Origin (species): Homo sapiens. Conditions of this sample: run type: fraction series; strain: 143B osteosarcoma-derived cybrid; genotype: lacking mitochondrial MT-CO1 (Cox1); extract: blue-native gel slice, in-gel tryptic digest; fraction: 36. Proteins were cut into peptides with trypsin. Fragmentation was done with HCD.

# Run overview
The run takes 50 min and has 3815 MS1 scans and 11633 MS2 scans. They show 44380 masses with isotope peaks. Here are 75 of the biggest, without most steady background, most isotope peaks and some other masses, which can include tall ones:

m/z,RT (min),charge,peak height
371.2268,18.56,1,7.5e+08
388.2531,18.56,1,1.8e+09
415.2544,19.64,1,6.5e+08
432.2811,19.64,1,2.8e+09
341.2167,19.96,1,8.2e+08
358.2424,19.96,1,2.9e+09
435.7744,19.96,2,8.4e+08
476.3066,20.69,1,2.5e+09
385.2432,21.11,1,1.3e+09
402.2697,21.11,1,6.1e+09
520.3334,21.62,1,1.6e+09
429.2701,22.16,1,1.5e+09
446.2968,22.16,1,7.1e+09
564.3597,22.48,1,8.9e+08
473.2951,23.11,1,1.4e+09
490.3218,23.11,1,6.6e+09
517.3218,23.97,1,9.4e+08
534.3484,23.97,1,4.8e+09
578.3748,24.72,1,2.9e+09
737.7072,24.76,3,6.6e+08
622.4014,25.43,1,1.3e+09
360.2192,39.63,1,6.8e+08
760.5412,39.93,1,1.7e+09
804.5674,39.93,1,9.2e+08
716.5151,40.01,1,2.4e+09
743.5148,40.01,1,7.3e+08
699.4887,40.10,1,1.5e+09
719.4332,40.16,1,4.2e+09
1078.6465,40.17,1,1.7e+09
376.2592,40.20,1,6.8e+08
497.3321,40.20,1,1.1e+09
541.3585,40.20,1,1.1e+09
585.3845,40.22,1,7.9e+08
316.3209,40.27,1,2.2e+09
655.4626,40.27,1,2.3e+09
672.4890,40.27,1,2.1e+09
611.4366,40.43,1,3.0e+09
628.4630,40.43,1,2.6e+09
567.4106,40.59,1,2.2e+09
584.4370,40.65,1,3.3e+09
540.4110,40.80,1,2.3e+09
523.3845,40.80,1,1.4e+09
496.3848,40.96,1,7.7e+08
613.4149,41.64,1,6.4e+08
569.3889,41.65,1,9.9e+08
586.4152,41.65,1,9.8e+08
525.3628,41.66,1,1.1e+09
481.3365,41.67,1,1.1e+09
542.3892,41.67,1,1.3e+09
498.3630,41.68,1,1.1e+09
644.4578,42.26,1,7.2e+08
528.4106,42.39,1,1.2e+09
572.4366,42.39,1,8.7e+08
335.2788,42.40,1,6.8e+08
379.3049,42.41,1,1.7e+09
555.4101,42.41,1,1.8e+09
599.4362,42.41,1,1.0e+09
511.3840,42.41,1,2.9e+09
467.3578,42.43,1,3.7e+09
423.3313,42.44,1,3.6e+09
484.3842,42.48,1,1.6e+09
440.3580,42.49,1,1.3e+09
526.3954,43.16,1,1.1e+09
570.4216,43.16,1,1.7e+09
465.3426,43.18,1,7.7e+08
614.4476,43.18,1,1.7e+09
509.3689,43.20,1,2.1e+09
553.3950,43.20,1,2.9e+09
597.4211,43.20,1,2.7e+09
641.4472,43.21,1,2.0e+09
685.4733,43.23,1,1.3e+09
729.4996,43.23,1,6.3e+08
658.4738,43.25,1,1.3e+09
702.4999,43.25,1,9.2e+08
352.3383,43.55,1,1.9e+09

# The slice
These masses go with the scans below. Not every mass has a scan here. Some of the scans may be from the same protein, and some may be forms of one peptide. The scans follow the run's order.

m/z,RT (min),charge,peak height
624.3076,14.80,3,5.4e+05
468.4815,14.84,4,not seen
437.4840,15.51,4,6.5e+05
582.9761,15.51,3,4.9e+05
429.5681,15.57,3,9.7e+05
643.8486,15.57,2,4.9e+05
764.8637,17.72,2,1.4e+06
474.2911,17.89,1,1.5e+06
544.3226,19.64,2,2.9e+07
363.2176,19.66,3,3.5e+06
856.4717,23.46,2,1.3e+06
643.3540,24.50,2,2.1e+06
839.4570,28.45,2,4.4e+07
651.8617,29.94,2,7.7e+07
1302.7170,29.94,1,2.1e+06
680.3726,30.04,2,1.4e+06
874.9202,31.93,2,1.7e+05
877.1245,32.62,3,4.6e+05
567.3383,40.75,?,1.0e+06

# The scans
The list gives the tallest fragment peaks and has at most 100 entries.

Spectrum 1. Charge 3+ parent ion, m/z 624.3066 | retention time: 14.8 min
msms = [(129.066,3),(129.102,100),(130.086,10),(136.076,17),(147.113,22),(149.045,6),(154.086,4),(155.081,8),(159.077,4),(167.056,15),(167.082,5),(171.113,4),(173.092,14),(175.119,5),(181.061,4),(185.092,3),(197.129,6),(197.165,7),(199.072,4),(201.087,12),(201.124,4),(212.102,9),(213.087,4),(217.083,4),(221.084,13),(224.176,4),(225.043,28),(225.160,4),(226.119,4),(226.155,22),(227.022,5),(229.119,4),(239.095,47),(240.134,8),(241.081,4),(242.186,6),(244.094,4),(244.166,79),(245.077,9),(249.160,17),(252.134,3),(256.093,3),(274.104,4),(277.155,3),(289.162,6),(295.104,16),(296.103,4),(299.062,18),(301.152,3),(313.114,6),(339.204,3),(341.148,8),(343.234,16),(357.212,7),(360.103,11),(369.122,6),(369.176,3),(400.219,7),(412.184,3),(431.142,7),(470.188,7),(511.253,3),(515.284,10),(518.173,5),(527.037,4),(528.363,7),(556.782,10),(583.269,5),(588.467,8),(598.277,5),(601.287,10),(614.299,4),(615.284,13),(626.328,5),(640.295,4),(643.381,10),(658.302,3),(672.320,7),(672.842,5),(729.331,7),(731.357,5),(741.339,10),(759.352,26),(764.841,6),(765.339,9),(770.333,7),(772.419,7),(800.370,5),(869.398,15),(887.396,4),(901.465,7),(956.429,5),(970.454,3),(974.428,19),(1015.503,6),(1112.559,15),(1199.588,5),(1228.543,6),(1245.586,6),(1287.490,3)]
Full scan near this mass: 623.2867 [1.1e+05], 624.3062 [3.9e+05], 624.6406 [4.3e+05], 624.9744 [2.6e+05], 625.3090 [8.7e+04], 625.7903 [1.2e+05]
Candidate: KLDEDASPNEEKGDVPK
ID confidence: almost certain
Source protein: Kinesin light chain 2 (KLC2, Q9H0B6)
Annotated peaks:
147.11  y1 +K
244.17  y2 +P
343.23  y3 +V
515.28  y5 +GD
643.38  y6 +K
772.42  y7 +E
901.47  y8 +E
1015.50  y9 +N
1112.56  y10 +P
556.78  y10^2
1199.59  y11 +S
242.19  b2 +KL
357.21  b3 +D
601.29  b5 +ED
672.32  b6 +A
759.35  b7 +S
970.45  b9 +PN
1228.54  b11 +EE
764.84  b14^2 +KGD
129.10  y1-H2O
130.09  y1-NH3
226.16  y2-H2O
224.18  b2-H2O
225.16  b2-NH3
339.20  b3-H2O
583.27  b5-H2O
741.34  b7-H2O
731.36  a7
256.09  internal DAS-H2O
274.10  internal DAS
301.15  internal KGD
341.15  internal PNE
360.10  internal DED
369.18  internal GDVP
400.22  internal KGDV
431.14  internal DEDA
470.19  internal PNEE
765.34  b14^2 iso1

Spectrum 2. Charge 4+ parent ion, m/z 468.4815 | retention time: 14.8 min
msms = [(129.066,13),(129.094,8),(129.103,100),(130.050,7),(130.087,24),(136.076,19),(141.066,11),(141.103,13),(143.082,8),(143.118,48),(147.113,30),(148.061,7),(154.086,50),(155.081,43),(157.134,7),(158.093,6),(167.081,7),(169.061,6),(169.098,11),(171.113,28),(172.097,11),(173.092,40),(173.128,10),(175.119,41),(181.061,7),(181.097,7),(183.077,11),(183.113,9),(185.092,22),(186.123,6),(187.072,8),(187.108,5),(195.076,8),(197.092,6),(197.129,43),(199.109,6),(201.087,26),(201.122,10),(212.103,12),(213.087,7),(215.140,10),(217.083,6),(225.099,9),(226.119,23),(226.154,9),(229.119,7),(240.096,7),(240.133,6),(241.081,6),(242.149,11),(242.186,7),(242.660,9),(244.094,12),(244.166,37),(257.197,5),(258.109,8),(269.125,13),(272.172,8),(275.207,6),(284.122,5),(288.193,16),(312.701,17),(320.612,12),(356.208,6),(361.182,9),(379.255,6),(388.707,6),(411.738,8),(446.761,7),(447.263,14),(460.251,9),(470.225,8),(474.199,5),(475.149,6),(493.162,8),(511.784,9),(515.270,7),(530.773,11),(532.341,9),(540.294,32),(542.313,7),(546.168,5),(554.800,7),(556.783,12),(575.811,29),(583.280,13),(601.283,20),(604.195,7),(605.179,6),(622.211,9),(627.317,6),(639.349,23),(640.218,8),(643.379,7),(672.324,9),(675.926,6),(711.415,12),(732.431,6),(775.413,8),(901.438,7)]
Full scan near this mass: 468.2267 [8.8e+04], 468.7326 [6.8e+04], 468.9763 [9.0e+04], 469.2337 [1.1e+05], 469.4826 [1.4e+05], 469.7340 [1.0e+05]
The same neutral mass as scan 1, at another charge and at about the same time. Shared peaks include scan 1's b2, b5, b6, y1, y2, y6 and y10^2.
Candidate: KLDEDASPNEEKGDVPK
ID confidence: highly likely
Source protein: Kinesin light chain 2 (KLC2, Q9H0B6)
Annotated peaks:
147.11  y1 +K
244.17  y2 +P
643.38  y6
556.78  y10^2
242.19  b2 +KL
601.28  b5 +DED
672.32  b6 +A
129.10  y1-H2O
130.09  y1-NH3
226.15  y2-H2O

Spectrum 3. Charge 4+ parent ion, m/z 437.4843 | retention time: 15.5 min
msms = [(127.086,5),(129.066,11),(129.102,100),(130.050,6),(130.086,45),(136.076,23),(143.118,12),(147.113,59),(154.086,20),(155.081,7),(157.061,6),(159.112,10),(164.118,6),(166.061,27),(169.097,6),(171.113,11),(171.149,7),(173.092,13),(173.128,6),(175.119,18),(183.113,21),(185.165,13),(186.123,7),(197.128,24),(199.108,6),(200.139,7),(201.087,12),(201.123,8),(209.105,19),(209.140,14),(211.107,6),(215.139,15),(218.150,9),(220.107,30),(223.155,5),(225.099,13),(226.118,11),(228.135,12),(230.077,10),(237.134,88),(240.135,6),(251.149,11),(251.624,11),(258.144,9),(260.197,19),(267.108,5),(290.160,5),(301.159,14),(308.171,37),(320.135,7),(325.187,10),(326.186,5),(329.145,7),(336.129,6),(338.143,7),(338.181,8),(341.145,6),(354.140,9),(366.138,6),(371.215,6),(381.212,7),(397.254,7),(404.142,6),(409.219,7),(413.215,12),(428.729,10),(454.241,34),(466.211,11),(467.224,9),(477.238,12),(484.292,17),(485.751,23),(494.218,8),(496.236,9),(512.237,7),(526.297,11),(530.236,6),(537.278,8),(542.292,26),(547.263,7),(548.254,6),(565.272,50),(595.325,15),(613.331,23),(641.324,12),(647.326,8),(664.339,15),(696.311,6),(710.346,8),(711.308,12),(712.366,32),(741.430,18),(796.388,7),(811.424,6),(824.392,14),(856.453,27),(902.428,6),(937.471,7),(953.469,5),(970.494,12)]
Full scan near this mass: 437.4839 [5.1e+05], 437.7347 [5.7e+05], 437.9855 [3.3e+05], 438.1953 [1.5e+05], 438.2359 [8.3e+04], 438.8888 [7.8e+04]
Candidate: VHAEQVLNDKESHIK
ID confidence: almost certain
Source protein: Melanoma inhibitory activity protein 2 (MIA2, Q96PC5)
Annotated peaks:
147.11  y1 +K
260.20  y2 +I
397.25  y3 +H
484.29  y4 +S
613.33  y5 +E
741.43  y6 +K
371.22  y6^2
856.45  y7 +D
428.73  y7^2
970.49  y8 +N
485.75  y8^2
542.29  y9^2 +L
237.13  b2 +VH
308.17  b3 +A
565.27  b5 +EQ
664.34  b6 +V
129.10  y1-H2O
130.09  y1-NH3
595.33  y5-H2O
953.47  y8-NH3
477.24  y8-NH3^2
290.16  b3-H2O
547.26  b5-H2O
209.14  a2
537.28  a5
320.14  internal HAE-H2O
329.15  internal AEQ
336.13  internal ESH-H2O
338.14  internal HAE
338.18  internal SHI
354.14  internal ESH
467.22  internal ESHI

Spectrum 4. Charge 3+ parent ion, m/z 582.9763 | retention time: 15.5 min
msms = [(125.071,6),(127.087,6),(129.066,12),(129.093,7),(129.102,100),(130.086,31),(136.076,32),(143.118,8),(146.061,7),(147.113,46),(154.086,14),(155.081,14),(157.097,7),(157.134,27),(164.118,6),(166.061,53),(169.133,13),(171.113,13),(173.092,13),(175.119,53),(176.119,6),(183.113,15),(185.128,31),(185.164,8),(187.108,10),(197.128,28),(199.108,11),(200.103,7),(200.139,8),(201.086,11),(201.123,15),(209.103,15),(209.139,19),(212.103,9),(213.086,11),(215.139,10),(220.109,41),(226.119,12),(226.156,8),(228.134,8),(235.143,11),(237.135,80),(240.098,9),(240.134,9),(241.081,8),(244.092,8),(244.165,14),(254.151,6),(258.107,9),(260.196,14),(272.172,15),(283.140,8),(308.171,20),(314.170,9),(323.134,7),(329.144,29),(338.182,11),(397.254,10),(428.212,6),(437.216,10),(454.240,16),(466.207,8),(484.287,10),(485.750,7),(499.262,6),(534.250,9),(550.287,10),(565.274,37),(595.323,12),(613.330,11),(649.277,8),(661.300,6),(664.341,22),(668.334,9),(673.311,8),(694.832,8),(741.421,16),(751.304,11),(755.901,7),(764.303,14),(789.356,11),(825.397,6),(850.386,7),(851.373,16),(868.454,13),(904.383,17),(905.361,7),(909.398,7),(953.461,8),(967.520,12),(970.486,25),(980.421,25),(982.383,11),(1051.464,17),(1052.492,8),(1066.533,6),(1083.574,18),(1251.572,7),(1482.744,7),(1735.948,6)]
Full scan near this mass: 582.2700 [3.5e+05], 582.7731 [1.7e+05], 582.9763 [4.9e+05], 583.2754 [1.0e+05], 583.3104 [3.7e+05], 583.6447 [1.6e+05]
The same neutral mass as scan 3, in a different charge state and at about the same time. Shared peaks include scan 3's y1, y2, y3, y4, y5, y6, y8 and y8^2.
Candidate: VHAEQVLNDKESHIK
ID confidence: almost certain
Source protein: Melanoma inhibitory activity protein 2 (MIA2, Q96PC5)
Annotated peaks:
147.11  y1 +K
260.20  y2 +I
397.25  y3 +H
484.29  y4 +S
613.33  y5 +E
741.42  y6 +K
970.49  y8 +ND
485.75  y8^2
1083.57  y9 +L
755.90  y13^2
237.14  b2 +VH
308.17  b3 +A
437.22  b4 +E
565.27  b5 +Q
283.14  b5^2
664.34  b6 +V
129.10  y1-H2O
130.09  y1-NH3
595.32  y5-H2O
953.46  y8-NH3
209.14  a2
329.14  internal AEQ
338.18  internal SHI
428.21  internal AEQV
466.21  internal HAEQ

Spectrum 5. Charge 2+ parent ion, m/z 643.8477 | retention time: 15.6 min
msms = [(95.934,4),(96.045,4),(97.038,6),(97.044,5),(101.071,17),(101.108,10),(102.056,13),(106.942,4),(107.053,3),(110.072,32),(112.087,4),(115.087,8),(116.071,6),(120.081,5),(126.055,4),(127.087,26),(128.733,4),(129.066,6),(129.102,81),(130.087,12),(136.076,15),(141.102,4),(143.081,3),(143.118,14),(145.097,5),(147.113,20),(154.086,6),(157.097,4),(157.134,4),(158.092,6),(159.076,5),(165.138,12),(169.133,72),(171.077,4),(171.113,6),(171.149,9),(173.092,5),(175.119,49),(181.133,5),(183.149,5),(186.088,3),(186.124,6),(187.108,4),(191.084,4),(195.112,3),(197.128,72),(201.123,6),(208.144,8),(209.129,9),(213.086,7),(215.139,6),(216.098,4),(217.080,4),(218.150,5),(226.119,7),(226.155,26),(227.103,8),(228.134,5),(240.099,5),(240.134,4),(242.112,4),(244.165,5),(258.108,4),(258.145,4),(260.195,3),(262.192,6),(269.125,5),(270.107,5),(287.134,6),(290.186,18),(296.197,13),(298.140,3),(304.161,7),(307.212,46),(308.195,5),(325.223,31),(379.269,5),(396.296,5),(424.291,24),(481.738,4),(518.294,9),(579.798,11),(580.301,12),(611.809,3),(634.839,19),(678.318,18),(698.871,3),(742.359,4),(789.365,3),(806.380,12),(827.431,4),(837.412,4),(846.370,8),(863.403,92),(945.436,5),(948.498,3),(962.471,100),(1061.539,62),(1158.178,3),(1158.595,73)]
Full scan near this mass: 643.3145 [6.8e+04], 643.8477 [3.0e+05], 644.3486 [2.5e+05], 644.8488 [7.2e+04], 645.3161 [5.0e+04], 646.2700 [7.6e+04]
Candidate: KPVVGQC(cam)TIER
ID confidence: almost certain
Source protein: Myoferlin (MYOF, Q9NZM1)
Annotated peaks:
175.12  y1 +R
304.16  y2 +E
518.29  y4 +TI
678.32  y5 +C(cam)
806.38  y6 +Q
863.40  y7 +G
962.47  y8 +V
481.74  y8^2
1061.54  y9 +V
1158.60  y10 +P
579.80  y10^2
226.16  b2 +KP
325.22  b3 +V
424.29  b4 +V
158.09  y1-NH3
287.13  y2-NH3
846.37  y7-NH3
945.44  y8-NH3
208.14  b2-H2O
209.13  b2-NH3
307.21  b3-H2O
308.20  b3-NH3
101.11  a1
396.30  a4
634.84  prec-H2O^2
129.10  internal VG-CO
157.10  internal VG
169.13  internal PV-CO
186.09  internal GQ
197.13  internal PV
215.14  internal TI
296.20  internal PVV
101.07  immonium Q
102.06  immonium E
112.09  immonium R-NH3
580.30  y10^2 iso1

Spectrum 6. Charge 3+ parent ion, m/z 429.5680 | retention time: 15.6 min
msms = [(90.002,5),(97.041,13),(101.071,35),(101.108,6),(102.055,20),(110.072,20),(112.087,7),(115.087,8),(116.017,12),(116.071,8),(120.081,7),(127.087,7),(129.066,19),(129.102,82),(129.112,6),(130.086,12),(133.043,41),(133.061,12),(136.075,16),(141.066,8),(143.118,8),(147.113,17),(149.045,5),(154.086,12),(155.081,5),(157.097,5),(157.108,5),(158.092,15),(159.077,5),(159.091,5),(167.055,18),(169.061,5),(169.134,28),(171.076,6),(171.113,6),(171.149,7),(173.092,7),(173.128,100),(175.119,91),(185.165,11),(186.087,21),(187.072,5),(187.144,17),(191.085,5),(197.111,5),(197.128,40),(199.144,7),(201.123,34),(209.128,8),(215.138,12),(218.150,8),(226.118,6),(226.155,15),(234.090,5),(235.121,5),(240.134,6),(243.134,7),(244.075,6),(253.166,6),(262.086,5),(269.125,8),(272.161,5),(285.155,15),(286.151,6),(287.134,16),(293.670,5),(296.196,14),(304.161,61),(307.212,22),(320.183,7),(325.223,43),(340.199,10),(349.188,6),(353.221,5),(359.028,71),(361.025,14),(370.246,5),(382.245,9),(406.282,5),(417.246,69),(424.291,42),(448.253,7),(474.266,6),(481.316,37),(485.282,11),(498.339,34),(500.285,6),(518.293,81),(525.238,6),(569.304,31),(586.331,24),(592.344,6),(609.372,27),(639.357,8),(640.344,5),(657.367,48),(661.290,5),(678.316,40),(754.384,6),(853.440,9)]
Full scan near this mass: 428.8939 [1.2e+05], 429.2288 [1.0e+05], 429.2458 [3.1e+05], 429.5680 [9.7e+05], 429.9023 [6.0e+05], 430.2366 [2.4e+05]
The same neutral mass as scan 5, at another charge and at about the same time. The peaks in common include scan 5's b2, b3, b4, y1, y2 and y4.
Candidate: KPVVGQC(cam)TIER
ID confidence: almost certain
Source protein: Myoferlin (MYOF, Q9NZM1)
Annotated peaks:
175.12  y1 +R
304.16  y2 +E
417.25  y3 +I
209.13  y3^2
518.29  y4 +T
226.16  b2 +KP
325.22  b3 +V
424.29  b4 +V
481.32  b5 +G
609.37  b6 +Q
157.11  y1-H2O
158.09  y1-NH3
286.15  y2-H2O
287.13  y2-NH3
500.29  y4-H2O
307.21  b3-H2O
406.28  b4-H2O
592.34  b6-NH3
101.11  a1
285.16  internal VGQ
296.20  internal PVV
353.22  internal PVVG
101.07  immonium Q
102.06  immonium E
112.09  immonium R-NH3
129.11  immonium R
133.04  immonium C(cam)

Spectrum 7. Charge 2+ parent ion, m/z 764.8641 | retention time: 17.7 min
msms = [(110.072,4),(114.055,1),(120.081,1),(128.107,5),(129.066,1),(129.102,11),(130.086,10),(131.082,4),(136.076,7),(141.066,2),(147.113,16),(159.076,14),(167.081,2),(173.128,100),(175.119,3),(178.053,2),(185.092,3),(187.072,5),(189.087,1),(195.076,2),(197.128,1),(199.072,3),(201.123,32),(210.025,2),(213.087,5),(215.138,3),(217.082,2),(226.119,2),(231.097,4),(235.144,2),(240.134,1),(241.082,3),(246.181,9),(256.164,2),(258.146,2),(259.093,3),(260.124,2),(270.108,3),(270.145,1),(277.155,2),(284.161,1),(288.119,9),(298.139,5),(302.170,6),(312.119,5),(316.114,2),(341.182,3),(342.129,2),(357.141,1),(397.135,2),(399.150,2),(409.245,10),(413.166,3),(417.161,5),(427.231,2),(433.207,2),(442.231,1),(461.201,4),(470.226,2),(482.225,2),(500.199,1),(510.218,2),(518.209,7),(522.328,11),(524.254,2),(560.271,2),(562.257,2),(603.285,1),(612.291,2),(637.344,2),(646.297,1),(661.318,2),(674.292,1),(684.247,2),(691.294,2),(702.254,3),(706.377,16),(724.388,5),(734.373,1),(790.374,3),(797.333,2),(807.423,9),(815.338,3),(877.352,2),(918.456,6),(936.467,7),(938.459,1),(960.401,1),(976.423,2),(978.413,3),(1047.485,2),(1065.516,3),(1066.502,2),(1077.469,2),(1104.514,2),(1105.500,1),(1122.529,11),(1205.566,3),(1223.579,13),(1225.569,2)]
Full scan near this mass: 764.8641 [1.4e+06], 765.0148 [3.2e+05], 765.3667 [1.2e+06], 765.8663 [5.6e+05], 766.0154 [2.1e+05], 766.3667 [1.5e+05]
Candidate: SITGEE(cam)MSDIYVK
ID confidence: about even
Not ruled out: SITGE(cam)EMSDIYVK - less likely
Same sequence; the site is what is uncertain.
Source protein: Myoferlin (MYOF, Q9NZM1), if the peptide is right
Annotated peaks, assuming the first:
147.11  y1 +K
246.18  y2 +V
409.25  y3 +Y
522.33  y4 +I
637.34  y5 +D
724.39  y6 +S
201.12  b2 +SI
302.17  b3 +T
674.29  b6 +GEE(cam)
129.10  y1-H2O
130.09  y1-NH3
706.38  y6-H2O
284.16  b3-H2O
341.18  b4-H2O
470.23  b5-H2O
173.13  a2
131.08  internal TG-CO
141.07  internal TG-H2O
159.08  internal TG
187.07  internal GE
197.13  internal IT-H2O
215.14  internal IT
270.11  internal TGE-H2O
277.16  internal IY
288.12  internal TGE
316.11  internal EE(cam)
136.08  immonium Y

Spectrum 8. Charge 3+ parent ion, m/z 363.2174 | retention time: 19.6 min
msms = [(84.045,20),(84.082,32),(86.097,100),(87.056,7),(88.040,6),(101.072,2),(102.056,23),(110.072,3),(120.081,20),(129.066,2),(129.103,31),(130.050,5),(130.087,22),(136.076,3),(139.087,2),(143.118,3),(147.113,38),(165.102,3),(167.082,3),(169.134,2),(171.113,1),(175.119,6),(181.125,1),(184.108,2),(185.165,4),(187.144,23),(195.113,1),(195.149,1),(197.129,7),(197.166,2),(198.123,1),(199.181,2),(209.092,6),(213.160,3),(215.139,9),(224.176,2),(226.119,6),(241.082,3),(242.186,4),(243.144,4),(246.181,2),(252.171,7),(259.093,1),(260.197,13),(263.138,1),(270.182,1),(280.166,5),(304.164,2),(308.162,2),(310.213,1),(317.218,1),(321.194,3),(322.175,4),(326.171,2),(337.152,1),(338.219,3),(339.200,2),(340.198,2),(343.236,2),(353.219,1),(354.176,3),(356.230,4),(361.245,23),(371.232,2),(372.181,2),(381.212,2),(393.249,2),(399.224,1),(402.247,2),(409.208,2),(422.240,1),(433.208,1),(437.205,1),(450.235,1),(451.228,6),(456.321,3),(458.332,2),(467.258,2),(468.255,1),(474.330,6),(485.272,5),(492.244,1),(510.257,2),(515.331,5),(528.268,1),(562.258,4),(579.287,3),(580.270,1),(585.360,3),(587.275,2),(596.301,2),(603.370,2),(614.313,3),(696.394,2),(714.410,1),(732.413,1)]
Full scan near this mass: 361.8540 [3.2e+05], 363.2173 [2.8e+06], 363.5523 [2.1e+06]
Candidate: SSKDVPLTIK
ID confidence: highly likely
Source protein: Lysosomal acid glucosylceramidase (GBA1, P04062)
Annotated peaks:
147.11  y1 +K
260.20  y2 +I
361.25  y3 +T
181.13  y3^2
474.33  y4 +L
614.31  b6
129.10  y1-H2O
130.09  y1-NH3
242.19  y2-H2O
343.24  y3-H2O
456.32  y4-H2O
596.30  b6-H2O
310.21  internal VPL
84.08  immonium K-NH3
86.10  immonium L/I
88.04  immonium D

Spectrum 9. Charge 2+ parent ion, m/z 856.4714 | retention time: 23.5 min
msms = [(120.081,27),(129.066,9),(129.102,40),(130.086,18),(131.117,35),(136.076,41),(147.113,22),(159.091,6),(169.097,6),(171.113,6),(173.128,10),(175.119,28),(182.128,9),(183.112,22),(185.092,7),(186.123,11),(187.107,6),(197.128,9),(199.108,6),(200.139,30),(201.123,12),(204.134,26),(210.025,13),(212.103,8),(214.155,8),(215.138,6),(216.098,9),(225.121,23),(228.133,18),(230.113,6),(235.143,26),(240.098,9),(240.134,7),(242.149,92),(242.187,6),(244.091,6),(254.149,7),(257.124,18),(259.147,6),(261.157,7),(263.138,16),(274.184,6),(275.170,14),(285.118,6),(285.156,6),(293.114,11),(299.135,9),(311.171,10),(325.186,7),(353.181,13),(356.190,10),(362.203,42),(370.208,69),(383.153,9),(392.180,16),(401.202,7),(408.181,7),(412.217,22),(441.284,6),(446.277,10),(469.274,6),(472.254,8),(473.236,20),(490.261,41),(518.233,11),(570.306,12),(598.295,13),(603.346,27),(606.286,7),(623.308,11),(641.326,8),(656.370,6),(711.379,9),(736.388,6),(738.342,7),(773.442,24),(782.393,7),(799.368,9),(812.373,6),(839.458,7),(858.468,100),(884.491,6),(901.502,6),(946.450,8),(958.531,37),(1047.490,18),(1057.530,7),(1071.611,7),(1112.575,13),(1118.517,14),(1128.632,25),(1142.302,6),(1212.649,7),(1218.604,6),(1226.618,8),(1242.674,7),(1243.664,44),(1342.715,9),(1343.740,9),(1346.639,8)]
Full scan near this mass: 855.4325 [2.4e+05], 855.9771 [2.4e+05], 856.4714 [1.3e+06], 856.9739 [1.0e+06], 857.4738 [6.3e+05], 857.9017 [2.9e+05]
Candidate: LQQVN(deam)GLGQGLIQSAGK
ID confidence: almost certain
Source protein: Microtubule-actin cross-linking factor 1, isoforms 1/2/3/4/5 (MACF1, Q9UPN3)
Annotated peaks:
147.11  y1 +K
204.13  y2 +G
275.17  y3 +A
362.20  y4 +S
490.26  y5 +Q
603.35  y6 +I
773.44  y8 +GL
901.50  y9 +Q
958.53  y10 +G
1071.61  y11 +L
1128.63  y12 +G
1243.66  y13 +N(deam)
1342.72  y14 +V
242.15  b2 +LQ
370.21  b3 +Q
469.27  b4 +V
641.33  b6 +N(deam)G
129.10  y1-H2O
130.09  y1-NH3
186.12  y2-H2O
187.11  y2-NH3
472.25  y5-H2O
473.24  y5-NH3
884.49  y9-NH3
1226.62  y13-NH3
225.12  b2-NH3
353.18  b3-NH3
623.31  b6-H2O
736.39  b7-H2O
214.16  a2
441.28  a4
129.07  internal AG
171.11  internal GL
200.14  internal QV-CO
216.10  internal QS
228.13  internal QV
257.12  internal QQ
356.19  internal QQV

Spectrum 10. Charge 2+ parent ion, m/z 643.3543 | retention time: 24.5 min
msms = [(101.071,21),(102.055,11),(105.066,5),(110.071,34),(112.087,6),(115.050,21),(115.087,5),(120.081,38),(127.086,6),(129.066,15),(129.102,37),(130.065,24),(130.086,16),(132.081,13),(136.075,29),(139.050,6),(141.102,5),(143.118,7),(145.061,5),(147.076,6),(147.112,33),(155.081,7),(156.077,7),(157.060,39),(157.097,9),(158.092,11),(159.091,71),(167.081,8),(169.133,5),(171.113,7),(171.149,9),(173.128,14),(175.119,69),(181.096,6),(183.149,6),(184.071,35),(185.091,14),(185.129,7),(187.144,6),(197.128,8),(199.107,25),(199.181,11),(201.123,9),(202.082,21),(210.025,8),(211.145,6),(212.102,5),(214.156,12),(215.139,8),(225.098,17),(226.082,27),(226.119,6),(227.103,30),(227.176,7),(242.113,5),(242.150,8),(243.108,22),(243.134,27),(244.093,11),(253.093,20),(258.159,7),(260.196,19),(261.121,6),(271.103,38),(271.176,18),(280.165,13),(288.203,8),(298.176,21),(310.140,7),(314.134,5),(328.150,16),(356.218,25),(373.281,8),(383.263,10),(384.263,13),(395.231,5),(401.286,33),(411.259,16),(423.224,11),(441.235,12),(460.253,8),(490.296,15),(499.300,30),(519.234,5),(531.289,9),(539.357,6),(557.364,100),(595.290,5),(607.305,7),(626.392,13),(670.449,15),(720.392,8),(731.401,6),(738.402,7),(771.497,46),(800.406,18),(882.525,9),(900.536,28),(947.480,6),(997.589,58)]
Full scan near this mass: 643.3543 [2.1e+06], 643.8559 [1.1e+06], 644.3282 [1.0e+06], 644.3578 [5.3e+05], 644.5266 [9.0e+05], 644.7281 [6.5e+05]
Candidate: GGSSPETLPSLLK
ID confidence: almost certain
Source protein: Microtubule-actin cross-linking factor 1, isoforms 1/2/3/4/5 (MACF1, Q9UPN3)
Annotated peaks:
147.11  y1 +K
260.20  y2 +L
373.28  y3 +L
557.36  y5 +PS
670.45  y6 +L
771.50  y7 +T
900.54  y8 +E
997.59  y9 +P
499.30  y9^2
115.05  b2 +GG
202.08  b3 +S
129.10  y1-H2O
130.09  y1-NH3
539.36  y5-H2O
882.53  y8-H2O
490.30  y9-H2O^2
184.07  b3-H2O
271.10  b4-H2O
280.17  internal LPS-H2O
298.18  internal LPS
310.14  internal PET-H2O
314.13  internal SPE
328.15  internal PET
411.26  internal LPSL
441.24  internal PETL
102.06  immonium E

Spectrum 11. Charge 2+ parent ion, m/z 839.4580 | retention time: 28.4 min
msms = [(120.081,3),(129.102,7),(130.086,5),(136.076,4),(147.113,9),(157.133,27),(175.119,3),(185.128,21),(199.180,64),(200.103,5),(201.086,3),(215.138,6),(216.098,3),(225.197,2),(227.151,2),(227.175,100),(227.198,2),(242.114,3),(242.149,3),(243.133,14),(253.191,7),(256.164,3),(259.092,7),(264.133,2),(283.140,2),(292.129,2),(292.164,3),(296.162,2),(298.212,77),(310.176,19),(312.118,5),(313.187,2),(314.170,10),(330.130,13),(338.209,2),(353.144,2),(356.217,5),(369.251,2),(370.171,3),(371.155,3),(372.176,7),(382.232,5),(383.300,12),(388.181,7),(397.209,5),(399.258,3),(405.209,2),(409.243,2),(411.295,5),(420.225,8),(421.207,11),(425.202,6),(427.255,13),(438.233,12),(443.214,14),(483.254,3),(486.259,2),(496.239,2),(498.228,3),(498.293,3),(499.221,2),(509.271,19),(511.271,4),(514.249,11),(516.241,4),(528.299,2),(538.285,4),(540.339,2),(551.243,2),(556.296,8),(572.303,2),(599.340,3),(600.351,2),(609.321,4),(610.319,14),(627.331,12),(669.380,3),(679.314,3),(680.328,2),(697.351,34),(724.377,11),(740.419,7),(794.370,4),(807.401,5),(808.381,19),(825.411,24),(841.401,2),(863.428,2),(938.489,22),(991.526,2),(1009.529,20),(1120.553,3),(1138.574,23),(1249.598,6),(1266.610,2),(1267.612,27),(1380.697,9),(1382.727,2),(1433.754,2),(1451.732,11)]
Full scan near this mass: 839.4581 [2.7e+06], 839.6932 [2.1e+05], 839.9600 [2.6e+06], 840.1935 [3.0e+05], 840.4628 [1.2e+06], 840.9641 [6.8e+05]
Candidate: unassigned

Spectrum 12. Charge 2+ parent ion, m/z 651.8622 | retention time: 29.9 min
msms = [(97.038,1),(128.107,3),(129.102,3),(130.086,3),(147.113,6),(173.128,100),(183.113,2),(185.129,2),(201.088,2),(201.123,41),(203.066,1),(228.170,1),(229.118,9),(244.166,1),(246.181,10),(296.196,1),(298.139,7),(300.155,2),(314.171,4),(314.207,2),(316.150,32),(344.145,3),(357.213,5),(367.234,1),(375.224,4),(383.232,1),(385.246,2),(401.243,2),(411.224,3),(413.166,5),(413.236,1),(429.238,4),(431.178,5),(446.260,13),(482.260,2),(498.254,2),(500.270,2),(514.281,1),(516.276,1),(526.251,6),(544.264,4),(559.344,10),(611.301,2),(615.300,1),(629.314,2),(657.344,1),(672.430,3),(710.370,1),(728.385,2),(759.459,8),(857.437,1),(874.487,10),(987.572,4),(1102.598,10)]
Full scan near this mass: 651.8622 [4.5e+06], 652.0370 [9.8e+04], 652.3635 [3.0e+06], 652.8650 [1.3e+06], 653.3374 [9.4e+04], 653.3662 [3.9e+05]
Candidate: SLDLDSIIAEVK
ID confidence: almost certain
Source protein: Keratin, type II cytoskeletal 1 (KRT1, P04264) (or a close relative), a common contaminant
Annotated peaks:
147.11  y1 +K
246.18  y2 +V
375.22  y3 +E
446.26  y4 +A
559.34  y5 +I
672.43  y6 +I
759.46  y7 +S
874.49  y8 +D
987.57  y9 +L
1102.60  y10 +D
201.12  b2 +SL
316.15  b3 +D
429.24  b4 +L
544.26  b5 +D
129.10  y1-H2O
130.09  y1-NH3
228.17  y2-H2O
357.21  y3-H2O
183.11  b2-H2O
298.14  b3-H2O
411.22  b4-H2O
526.25  b5-H2O
173.13  a2
185.13  internal IA
201.09  internal AE
203.07  internal DS
229.12  internal LD
296.20  internal SII-H2O
300.16  internal AEV
314.17  internal IAE
314.21  internal SII
344.15  internal DLD
385.25  internal SIIA
413.24  internal IAEV
431.18  internal DLDS

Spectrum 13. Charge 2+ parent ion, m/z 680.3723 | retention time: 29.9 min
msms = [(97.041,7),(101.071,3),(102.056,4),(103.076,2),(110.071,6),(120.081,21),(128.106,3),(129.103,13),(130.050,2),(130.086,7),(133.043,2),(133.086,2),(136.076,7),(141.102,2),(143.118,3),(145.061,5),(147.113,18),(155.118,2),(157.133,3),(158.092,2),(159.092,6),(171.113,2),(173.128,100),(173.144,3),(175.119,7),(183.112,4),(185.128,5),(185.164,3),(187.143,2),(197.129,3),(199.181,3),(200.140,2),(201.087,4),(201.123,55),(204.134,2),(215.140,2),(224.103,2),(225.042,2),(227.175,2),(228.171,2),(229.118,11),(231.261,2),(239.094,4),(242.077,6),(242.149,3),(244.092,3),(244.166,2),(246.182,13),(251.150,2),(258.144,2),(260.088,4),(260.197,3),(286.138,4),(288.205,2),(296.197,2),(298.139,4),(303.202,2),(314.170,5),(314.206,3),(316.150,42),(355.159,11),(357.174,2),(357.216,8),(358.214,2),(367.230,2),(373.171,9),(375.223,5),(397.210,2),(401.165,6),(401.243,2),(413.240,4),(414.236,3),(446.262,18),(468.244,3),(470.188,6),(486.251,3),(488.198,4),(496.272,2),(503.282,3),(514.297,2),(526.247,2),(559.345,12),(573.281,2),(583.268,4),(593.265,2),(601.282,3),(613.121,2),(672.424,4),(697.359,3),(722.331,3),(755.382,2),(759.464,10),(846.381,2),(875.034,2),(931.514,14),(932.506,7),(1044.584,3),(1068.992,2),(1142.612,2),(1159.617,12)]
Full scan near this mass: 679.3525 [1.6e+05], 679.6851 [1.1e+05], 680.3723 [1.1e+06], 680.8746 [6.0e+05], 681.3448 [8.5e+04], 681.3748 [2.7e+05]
Against scan 12, this peptide measures about 57.02 Da heavier. The peaks in common include that scan's b3, y1, y2, y3, y4, y5, y6 and y7. Shifted by that mass: that scan's b5 to 601.28, y8 to 931.51, y9 to 1044.58, y10 to 1159.62.
Candidate: SLDLD(cam)SIIAEVK
ID confidence: more likely than not
Source protein: Keratin, type II cytoskeletal 1 (KRT1, P04264) (or a close relative), a common contaminant, if the peptide is right
Annotated peaks:
147.11  y1 +K
246.18  y2 +V
375.22  y3 +E
446.26  y4 +A
559.35  y5 +I
672.42  y6 +I
759.46  y7 +S
931.51  y8 +D(cam)
1044.58  y9 +L
1159.62  y10 +D
201.12  b2 +SL
316.15  b3 +D
601.28  b5 +LD(cam)
129.10  y1-H2O
130.09  y1-NH3
228.17  y2-H2O
357.22  y3-H2O
183.11  b2-H2O
298.14  b3-H2O
583.27  b5-H2O
173.13  a2
157.13  internal IA-CO
185.13  internal IA
199.18  internal II-CO
201.09  internal AE
227.18  internal II
229.12  internal LD
242.08  internal D(cam)S-H2O
258.14  internal LD(cam)-CO
260.09  internal D(cam)S
286.14  internal LD(cam)
296.20  internal SII-H2O
314.17  internal IAE
314.21  internal SII
355.16  internal LD(cam)S-H2O
373.17  internal LD(cam)S
401.17  internal DLD(cam)
413.24  internal IAEV
488.20  internal DLD(cam)S
102.06  immonium E

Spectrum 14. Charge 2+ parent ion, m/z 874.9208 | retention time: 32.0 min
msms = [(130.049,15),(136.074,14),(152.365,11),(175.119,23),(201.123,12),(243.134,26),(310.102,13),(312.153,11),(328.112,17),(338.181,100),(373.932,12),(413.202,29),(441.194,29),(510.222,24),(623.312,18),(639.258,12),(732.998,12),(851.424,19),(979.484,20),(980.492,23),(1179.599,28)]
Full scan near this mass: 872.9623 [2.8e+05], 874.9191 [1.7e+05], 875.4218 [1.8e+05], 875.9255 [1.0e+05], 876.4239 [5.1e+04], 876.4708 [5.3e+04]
Candidate: (pyro)-QSELESIQEVLGDYR
ID confidence: almost certain
Source protein: Microtubule-actin cross-linking factor 1, isoforms 1/2/3/4/5 (MACF1, Q9UPN3)
Annotated peaks:
175.12  y1 +R
338.18  y2 +Y
510.22  y4 +GD
623.31  y5 +L
851.42  y7 +EV
979.48  y8 +Q
1179.60  y10 +SI
328.11  b3 +(pyro)-QSE
441.19  b4 +L
310.10  b3-H2O
639.26  b6-H2O
413.20  a4
201.12  internal SI
243.13  internal EL
136.07  immonium Y
980.49  y8 iso1

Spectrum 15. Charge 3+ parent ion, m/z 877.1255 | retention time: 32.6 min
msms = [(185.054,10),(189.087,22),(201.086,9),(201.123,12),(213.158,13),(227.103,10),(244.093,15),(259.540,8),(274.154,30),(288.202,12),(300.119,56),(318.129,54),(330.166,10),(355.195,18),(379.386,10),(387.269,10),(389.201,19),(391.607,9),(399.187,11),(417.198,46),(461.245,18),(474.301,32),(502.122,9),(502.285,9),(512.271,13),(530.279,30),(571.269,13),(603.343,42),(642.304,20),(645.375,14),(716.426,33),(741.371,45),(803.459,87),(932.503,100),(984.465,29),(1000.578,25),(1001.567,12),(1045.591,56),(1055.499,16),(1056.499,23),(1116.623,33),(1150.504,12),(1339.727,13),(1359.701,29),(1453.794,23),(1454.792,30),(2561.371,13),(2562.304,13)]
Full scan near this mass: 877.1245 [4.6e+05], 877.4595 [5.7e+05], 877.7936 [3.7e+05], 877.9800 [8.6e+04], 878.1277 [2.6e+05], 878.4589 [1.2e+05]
Candidate: STEVLPEKTDAVNEALESLESVLR
ID confidence: almost certain
Source protein: Utrophin (UTRN, P46939)
Annotated peaks:
288.20  y2 +LR
387.27  y3 +V
474.30  y4 +S
603.34  y5 +E
716.43  y6 +L
803.46  y7 +S
932.50  y8 +E
1045.59  y9 +L
1116.62  y10 +A
1359.70  y12 +NE
189.09  b2 +ST
318.13  b3 +E
417.20  b4 +V
530.28  b5 +L
300.12  b3-H2O
399.19  b4-H2O
512.27  b5-H2O
389.20  a4
502.29  a5
201.09  internal EA
201.12  internal SL
213.16  internal VL
227.10  internal PE
244.09  internal NE
330.17  internal TEV
355.20  internal PEK
571.27  internal PEKTD
642.30  internal PEKTDA

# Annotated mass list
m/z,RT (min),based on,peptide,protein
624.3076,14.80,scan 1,KLDEDASPNEEKGDVPK,KLC2
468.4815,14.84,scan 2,KLDEDASPNEEKGDVPK,KLC2
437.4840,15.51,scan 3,VHAEQVLNDKESHIK,MIA2
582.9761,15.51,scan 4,VHAEQVLNDKESHIK,MIA2
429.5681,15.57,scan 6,KPVVGQC(cam)TIER,MYOF
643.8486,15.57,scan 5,KPVVGQC(cam)TIER,MYOF
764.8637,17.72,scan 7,SITGEE(cam)MSDIYVK (uncertain),"MYOF, if the peptide is right"
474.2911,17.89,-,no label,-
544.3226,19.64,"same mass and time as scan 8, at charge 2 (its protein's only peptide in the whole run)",SSKDVPLTIK,GBA1 (rests on one peptide)
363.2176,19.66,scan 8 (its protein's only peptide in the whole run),SSKDVPLTIK,GBA1 (rests on one peptide)
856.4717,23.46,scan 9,LQQVN(deam)GLGQGLIQSAGK,MACF1
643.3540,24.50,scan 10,GGSSPETLPSLLK,MACF1
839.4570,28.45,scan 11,no label,-
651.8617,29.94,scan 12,SLDLDSIIAEVK,"KRT1 (or a close relative), a contaminant"
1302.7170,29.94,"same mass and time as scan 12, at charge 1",SLDLDSIIAEVK,"KRT1 (or a close relative), a contaminant"
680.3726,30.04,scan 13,SLDLD(cam)SIIAEVK (uncertain),"KRT1 (or a close relative), a contaminant, if the peptide is right"
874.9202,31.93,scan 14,(pyro)-QSELESIQEVLGDYR,MACF1
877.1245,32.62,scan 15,STEVLPEKTDAVNEALESLESVLR,UTRN
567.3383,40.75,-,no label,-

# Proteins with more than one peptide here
- Scans 9, 10 and 14: 3 peptides of Microtubule-actin cross-linking factor 1, isoforms 1/2/3/4/5 (MACF1, Q9UPN3). These scans cover residues 1267-1281, 3911-3923 and 5291-5307 of its 7388 residues.